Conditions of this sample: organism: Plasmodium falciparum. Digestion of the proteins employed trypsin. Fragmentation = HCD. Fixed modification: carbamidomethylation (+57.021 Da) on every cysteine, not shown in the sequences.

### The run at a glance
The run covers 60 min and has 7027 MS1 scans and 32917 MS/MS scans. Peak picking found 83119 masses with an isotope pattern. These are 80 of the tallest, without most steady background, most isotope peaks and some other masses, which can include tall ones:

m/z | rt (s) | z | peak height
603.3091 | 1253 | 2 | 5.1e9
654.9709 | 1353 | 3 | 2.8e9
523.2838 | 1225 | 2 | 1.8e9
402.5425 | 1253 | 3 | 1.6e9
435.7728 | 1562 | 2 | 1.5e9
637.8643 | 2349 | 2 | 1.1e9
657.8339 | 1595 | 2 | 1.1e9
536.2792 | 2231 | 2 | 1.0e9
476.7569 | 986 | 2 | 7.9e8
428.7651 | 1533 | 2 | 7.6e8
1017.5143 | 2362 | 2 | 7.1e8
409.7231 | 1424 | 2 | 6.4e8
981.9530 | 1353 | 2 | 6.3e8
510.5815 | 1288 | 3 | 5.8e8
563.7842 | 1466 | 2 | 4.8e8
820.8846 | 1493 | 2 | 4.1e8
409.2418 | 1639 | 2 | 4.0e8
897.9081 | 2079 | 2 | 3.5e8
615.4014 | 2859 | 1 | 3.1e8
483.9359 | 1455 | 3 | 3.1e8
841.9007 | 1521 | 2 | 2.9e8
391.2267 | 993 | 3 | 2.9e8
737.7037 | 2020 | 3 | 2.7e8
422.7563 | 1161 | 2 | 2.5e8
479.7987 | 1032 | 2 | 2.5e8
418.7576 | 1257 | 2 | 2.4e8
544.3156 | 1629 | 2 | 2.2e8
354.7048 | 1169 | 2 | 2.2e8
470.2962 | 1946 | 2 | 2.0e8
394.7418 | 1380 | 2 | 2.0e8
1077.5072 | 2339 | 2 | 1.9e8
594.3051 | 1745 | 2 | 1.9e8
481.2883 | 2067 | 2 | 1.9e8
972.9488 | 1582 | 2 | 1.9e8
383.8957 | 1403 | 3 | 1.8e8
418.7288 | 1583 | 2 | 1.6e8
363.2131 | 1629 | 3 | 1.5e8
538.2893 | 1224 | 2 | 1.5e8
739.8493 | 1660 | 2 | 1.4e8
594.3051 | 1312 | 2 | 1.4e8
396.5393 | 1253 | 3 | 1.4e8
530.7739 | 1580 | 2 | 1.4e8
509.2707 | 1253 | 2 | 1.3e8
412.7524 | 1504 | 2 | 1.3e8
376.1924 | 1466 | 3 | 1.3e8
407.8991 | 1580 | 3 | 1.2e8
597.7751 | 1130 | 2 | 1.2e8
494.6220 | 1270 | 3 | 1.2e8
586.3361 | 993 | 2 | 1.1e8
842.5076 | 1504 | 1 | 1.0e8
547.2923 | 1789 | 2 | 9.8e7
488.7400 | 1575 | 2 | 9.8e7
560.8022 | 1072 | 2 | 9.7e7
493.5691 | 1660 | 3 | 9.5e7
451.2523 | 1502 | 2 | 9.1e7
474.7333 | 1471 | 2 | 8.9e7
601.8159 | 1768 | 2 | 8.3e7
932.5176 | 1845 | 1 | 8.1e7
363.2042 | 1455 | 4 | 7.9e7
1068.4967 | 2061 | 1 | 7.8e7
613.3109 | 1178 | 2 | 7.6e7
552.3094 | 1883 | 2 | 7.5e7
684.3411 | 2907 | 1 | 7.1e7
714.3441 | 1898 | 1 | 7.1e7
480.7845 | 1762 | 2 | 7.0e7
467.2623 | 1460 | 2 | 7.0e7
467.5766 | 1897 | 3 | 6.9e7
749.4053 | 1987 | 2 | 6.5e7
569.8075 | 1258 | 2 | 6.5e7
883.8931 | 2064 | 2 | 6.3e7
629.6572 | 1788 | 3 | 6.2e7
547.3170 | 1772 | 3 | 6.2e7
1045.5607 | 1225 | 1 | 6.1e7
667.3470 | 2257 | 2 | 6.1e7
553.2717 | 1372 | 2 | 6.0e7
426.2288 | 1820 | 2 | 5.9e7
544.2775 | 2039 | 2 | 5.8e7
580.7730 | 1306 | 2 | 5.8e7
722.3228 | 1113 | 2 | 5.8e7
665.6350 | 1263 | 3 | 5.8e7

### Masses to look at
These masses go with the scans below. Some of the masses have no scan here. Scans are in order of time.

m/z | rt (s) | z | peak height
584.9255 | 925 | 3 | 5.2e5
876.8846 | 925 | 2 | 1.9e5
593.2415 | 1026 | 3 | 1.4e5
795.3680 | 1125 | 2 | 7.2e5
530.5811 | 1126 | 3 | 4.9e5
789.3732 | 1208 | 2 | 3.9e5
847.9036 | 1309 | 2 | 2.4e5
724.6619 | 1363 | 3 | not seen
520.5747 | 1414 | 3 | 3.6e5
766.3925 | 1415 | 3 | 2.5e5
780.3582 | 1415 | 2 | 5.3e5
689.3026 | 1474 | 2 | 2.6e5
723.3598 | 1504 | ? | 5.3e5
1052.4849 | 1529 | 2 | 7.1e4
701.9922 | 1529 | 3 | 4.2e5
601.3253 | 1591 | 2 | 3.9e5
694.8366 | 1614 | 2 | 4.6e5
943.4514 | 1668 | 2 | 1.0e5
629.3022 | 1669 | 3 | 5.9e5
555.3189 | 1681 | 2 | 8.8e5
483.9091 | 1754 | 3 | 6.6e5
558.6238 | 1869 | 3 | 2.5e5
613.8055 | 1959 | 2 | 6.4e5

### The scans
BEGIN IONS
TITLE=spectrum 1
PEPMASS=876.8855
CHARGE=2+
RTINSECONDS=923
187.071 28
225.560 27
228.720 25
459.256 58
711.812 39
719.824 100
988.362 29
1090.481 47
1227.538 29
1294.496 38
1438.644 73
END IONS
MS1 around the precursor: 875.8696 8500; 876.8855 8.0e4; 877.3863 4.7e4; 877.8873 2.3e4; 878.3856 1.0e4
Peptide: DAQPNHDLENCPNTK, 90%
Peak annotations: y4 (459.256), y9 (1090.481), y10 (1227.538), y12 (1438.644), y12++ (719.824), b2 (187.071), b11 (1294.496)

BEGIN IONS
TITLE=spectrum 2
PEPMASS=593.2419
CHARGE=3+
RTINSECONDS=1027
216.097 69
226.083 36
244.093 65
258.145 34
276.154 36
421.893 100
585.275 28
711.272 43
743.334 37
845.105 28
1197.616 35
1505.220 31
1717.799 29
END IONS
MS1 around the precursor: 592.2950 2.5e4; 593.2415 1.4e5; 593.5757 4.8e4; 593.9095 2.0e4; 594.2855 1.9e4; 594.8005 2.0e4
Peptide: NEIGTDMCNHTNDEK, 90%
Peak annotations: y2 (276.154), y6 (743.334), y12++ (711.272), b2 (244.093), y2-H2O (258.145), b2-H2O (226.083), a2 (216.097)

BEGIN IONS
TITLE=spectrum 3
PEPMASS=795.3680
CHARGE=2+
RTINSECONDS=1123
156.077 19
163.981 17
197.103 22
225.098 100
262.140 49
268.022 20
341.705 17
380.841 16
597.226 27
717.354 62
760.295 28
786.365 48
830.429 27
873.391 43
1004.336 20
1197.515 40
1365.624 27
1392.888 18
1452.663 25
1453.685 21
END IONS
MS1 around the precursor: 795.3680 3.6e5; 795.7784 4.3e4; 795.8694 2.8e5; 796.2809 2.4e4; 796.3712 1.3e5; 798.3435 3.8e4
Peptide: HSGNNSYINNNLDK, 90%
Peak annotations: y2 (262.140), y6 (717.354), y7 (830.429), y12 (1365.624), y13 (1452.663), b2 (225.098), b6 (597.226), b7 (760.295), b8 (873.391), b11-H2O (1197.515), a2 (197.103), precursor-H2O++ (786.365)

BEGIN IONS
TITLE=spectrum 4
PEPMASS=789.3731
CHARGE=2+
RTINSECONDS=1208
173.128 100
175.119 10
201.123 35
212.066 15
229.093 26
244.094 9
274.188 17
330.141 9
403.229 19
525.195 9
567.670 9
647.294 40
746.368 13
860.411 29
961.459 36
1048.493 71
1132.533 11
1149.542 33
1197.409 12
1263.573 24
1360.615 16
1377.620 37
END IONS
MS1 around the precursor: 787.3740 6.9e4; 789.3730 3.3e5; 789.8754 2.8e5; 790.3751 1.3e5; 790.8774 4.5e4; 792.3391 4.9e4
Peptide: TVNNTSTNVEDEVR, 99%
Peak annotations: y1 (175.119), y2 (274.188), y3 (403.229), y5 (647.294), y6 (746.368), y7 (860.411), y8 (961.459), y9 (1048.493), y10 (1149.542), y11 (1263.573), y12 (1377.620), b2 (201.123), y12-NH3 (1360.615), a2 (173.128), NN internal (229.093), NNT internal (330.141)

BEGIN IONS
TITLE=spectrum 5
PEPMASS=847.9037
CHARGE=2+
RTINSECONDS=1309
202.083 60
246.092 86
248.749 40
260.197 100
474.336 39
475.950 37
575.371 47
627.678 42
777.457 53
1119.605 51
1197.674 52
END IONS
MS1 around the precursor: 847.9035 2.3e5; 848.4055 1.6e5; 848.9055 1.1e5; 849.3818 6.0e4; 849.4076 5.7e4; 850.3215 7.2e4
Peptide: MNSNENNNTTTTIIK, 90%
Peak annotations: y2 (260.197), y4 (474.336), y5 (575.371), y7 (777.457), y10 (1119.605), b2 (246.092), NS internal (202.083)

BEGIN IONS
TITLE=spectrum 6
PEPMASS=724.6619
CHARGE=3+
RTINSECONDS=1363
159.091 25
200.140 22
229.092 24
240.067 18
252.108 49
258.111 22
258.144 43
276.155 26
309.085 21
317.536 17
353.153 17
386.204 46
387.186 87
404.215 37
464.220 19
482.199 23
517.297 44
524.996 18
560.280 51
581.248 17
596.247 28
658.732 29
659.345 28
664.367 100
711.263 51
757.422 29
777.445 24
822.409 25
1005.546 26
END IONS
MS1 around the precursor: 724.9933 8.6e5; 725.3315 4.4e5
Peptide: HNTENDNNNNNNIFIQEK, 99%
Peak annotations: y2 (276.155), y3 (404.215), y4 (517.297), y5 (664.367), y6 (777.445), y8 (1005.546), b2 (252.108), b3 (353.153), b4 (482.199), b5 (596.247), b6 (711.263), y2-H2O (258.144), y3-H2O (386.204), y3-NH3 (387.186), NN internal (229.092)

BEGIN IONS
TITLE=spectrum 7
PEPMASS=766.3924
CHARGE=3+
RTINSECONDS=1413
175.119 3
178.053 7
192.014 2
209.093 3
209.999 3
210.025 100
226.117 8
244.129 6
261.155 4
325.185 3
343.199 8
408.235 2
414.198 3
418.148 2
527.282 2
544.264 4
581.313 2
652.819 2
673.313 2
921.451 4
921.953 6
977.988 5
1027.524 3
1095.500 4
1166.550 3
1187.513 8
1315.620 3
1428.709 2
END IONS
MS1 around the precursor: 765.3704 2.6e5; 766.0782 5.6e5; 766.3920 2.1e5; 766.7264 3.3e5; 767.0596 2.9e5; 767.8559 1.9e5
Peptide: DKVIGQEVIKGDVNEEGPENK, 90%
Peak annotations: y2 (261.155), y5 (544.264), y6 (673.313), y11 (1187.513), y12 (1315.620), y13 (1428.709), y17++ (921.451), y18++ (977.988), y19++ (1027.524), b2 (244.129), b3 (343.199), b2-H2O (226.117), b3-H2O (325.185), GQEV internal (414.198), y17++ isotope (921.953)

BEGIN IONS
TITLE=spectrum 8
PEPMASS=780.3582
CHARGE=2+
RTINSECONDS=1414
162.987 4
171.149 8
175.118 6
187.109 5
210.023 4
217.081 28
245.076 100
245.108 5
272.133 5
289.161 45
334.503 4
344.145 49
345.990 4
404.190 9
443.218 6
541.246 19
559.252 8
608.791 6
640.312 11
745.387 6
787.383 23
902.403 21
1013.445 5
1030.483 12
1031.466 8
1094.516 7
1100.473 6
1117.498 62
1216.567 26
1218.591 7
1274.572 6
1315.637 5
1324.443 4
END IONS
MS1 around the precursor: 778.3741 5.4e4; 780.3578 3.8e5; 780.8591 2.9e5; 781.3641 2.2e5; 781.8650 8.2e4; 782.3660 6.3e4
Peptide: DEVVSQDFVHDNR, 99%
Peak annotations: y1 (175.118), y2 (289.161), y3 (404.190), y4 (541.246), y5 (640.312), y6 (787.383), y7 (902.403), y9 (1117.498), y9++ (559.252), y10 (1216.567), y10++ (608.791), y11 (1315.637), b2 (245.076), b3 (344.145), b4 (443.218), y2-NH3 (272.133), y8-NH3 (1013.445), y9-NH3 (1100.473), a2 (217.081), VS internal (187.109)

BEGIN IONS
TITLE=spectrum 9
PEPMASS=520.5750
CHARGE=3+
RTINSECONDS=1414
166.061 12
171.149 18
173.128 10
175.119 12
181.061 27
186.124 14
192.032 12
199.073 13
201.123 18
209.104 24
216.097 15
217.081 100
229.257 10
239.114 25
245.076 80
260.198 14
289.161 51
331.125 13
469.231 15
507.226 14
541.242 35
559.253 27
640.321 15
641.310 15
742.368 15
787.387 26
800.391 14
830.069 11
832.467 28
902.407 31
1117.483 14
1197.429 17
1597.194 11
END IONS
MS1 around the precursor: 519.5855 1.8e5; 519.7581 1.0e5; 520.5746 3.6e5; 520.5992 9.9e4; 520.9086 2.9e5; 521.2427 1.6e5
Same neutral mass as scan 8, in a different charge state and at about the same time. Recurring here: scan 8's y1, y2, y4, y5, y6, y7, y9 and y9++.
Peptide: DEVVSQDFVHDNR, 99%
Peak annotations: y1 (175.119), y2 (289.161), y4 (541.242), y5 (640.321), y6 (787.387), y7 (902.407), y9 (1117.483), y9++ (559.253), b2 (245.076), y8-NH3++ (507.226), a2 (217.081), SQ internal (216.097), SQD internal (331.125)

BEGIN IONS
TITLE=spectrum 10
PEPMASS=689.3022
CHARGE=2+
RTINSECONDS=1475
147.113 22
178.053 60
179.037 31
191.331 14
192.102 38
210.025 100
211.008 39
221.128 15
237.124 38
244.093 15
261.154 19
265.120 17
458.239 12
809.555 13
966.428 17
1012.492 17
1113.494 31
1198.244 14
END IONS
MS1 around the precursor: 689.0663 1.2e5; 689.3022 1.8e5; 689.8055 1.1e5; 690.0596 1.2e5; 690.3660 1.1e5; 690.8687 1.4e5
Peptide: YTFDECTSINK, 90%
Peak annotations: y1 (147.113), y2 (261.154), y8 (966.428), y9 (1113.494), b2 (265.120), a2 (237.124)

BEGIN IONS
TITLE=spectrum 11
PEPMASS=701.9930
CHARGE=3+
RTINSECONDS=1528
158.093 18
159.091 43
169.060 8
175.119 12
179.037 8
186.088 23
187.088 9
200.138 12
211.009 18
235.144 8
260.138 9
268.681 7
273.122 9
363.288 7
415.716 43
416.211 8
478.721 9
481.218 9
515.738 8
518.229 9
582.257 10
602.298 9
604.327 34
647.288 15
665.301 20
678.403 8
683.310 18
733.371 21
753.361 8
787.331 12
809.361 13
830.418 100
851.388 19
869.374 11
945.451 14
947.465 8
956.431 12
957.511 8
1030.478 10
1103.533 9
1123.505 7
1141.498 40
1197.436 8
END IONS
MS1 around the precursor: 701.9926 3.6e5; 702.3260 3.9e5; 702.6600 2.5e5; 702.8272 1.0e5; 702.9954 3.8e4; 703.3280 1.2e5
Peptide: NADNKEDLTSADPEGQIMR, 90%
Peak annotations: y1 (175.119), y5 (604.327), y6 (733.371), y7 (830.418), y7++ (415.716), y8 (945.451), y10 (1103.533), b2 (186.088), b7 (787.331), b2-NH3 (169.060), b11-H2O (1141.498), b18-H2O++ (956.431), a2 (158.093), a3 (273.122)

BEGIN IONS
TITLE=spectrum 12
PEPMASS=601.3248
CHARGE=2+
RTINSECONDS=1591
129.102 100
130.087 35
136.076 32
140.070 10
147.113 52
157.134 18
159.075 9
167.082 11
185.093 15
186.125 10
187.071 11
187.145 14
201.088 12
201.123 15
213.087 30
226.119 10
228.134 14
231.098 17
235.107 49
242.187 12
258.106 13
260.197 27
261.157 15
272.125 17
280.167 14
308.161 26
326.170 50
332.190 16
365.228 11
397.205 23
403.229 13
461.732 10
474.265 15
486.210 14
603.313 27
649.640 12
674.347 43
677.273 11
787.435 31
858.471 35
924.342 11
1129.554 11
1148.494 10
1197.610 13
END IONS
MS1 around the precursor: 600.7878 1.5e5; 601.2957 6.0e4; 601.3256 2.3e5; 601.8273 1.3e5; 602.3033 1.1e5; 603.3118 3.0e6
Peptide: ETLALAEAAANK, 99%
Peak annotations: y1 (147.113), y2 (261.157), y3 (332.190), y4 (403.229), y5 (474.265), y6 (603.313), y7 (674.347), y8 (787.435), y9 (858.471), b2 (231.098), y1-H2O (129.102), y1-NH3 (130.087), b2-H2O (213.087), b3-H2O (326.170), b4-H2O (397.205), AE internal (201.088), AEA internal (272.125)

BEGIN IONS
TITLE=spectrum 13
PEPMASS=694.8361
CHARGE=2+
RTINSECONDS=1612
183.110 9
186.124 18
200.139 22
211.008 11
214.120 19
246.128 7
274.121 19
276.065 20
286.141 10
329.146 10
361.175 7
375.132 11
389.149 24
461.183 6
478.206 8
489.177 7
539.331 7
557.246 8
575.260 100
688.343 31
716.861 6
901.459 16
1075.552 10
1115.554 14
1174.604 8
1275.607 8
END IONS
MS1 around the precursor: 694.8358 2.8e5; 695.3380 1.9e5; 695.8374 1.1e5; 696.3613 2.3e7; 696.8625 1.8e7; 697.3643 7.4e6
Peptide: ICDVNVLPCNGK, 99%
Peak annotations: y4 (478.206), y5 (575.260), y6 (688.343), y8 (901.459), y10 (1115.554), b2 (274.121), b3 (389.149), y2-H2O (186.124), y4-NH3 (461.183), a2 (246.128), VN internal (214.120), CD internal (276.065), DVN internal (329.146), CDV internal (375.132), CDVN internal (489.177)

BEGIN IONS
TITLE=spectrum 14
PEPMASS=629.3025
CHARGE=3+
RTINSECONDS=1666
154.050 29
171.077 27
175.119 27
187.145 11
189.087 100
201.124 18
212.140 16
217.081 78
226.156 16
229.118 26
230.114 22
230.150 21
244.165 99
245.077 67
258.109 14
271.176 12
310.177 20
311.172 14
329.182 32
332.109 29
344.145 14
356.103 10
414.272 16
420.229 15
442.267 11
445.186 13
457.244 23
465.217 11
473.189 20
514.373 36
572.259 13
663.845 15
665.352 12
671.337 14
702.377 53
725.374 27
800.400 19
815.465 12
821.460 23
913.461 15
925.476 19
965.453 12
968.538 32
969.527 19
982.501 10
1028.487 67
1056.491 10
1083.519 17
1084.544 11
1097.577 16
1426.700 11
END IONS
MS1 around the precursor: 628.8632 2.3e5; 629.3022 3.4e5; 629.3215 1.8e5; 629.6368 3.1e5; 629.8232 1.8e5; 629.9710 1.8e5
Peptide: SEDEVTQEFGVNHGIPK, 99%
Peak annotations: y2 (244.165), y4 (414.272), y8 (821.460), y9 (968.538), y10 (1097.577), y12++ (663.845), b2 (217.081), b3 (332.109), y2-H2O (226.156), a2 (189.087), VTQ-H2O internal (311.172), VTQ internal (329.182), DEV internal (344.145), EDEV internal (473.189)

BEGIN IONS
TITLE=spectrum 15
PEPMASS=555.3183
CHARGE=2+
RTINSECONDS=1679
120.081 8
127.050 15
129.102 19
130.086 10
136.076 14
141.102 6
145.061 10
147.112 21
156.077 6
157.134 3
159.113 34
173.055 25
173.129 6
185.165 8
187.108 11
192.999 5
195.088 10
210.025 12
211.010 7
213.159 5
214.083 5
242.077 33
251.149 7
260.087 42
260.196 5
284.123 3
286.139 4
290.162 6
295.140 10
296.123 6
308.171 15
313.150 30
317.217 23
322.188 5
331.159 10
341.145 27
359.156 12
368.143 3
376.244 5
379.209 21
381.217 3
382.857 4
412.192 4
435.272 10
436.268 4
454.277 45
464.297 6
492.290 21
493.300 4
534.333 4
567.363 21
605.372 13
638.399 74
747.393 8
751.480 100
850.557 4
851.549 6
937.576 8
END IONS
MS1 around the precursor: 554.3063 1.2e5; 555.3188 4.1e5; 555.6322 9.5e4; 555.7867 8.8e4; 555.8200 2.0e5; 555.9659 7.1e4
Peptide: GDSVIAIHGIK, 99%
Peak annotations: y1 (147.112), y2 (260.196), y3 (317.217), y4 (454.277), y5 (567.363), y6 (638.399), y7 (751.480), y7++ (376.244), y8 (850.557), y9 (937.576), b2 (173.055), b3 (260.087), b4 (359.156), y1-H2O (129.102), y1-NH3 (130.086), y4-H2O (436.268), b3-H2O (242.077), b4-H2O (341.145), a2 (145.061), a4 (331.159), SV-CO internal (159.113), VI-CO internal (185.165), SV internal (187.108), HG internal (195.088), VI internal (213.159), IH internal (251.149), IHG internal (308.171), AIH internal (322.188), AIHG internal (379.209), IAIH internal (435.272)

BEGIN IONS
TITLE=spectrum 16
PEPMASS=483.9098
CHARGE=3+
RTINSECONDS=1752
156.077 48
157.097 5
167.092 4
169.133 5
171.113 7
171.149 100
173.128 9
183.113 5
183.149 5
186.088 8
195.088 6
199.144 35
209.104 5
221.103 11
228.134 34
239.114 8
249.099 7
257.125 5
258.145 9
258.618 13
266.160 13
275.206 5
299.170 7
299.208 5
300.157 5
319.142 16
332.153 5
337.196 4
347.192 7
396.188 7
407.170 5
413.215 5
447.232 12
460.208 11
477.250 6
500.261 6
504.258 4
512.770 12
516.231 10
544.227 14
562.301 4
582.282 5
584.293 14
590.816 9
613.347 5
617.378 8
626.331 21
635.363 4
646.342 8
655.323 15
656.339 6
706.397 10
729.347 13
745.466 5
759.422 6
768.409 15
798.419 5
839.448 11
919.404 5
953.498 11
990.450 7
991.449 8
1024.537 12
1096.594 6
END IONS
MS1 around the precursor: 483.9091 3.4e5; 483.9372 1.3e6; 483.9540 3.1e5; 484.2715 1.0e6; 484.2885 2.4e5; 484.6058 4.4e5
Peptide: [Gln->pyro-Glu]-QHSAHFLDAIAEK, 99%
Peak annotations: y3 (347.192), y5++ (266.160), y6 (646.342), y7 (759.422), b2 (249.099), b4 (407.170), b5 (544.227), b8 (919.404), b8++ (460.208), b9 (990.450), y2-H2O (258.145), y10-H2O (1096.594), a2 (221.103), a5 (516.231), b9 isotope (991.449)
Probable second peptide in the scan: VVAGVANALAHKYH/3 at m/z 483.94, with y1 (156.077), b2 (199.144), y2 (319.142), y4 (584.293), y7 (839.448), y8 (953.498), y9 (1024.537)

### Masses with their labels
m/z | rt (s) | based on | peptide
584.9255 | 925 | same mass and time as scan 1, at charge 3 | DAQPNHDLENCPNTK
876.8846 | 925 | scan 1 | DAQPNHDLENCPNTK
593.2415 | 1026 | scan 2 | NEIGTDMCNHTNDEK
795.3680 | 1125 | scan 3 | HSGNNSYINNNLDK
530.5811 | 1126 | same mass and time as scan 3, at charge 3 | HSGNNSYINNNLDK
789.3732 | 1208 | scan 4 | TVNNTSTNVEDEVR
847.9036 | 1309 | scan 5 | MNSNENNNTTTTIIK
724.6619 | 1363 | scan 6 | HNTENDNNNNNNIFIQEK
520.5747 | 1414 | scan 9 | DEVVSQDFVHDNR
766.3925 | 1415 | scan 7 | DKVIGQEVIKGDVNEEGPENK
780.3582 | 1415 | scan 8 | DEVVSQDFVHDNR
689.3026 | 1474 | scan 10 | YTFDECTSINK
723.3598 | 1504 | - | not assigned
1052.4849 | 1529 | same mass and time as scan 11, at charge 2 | NADNKEDLTSADPEGQIMR
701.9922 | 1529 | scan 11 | NADNKEDLTSADPEGQIMR
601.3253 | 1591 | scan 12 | ETLALAEAAANK
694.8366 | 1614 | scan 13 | ICDVNVLPCNGK
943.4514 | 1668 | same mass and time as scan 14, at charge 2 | SEDEVTQEFGVNHGIPK
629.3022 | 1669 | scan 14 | SEDEVTQEFGVNHGIPK
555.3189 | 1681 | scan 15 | GDSVIAIHGIK
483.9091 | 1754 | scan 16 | [Gln->pyro-Glu]-QHSAHFLDAIAEK
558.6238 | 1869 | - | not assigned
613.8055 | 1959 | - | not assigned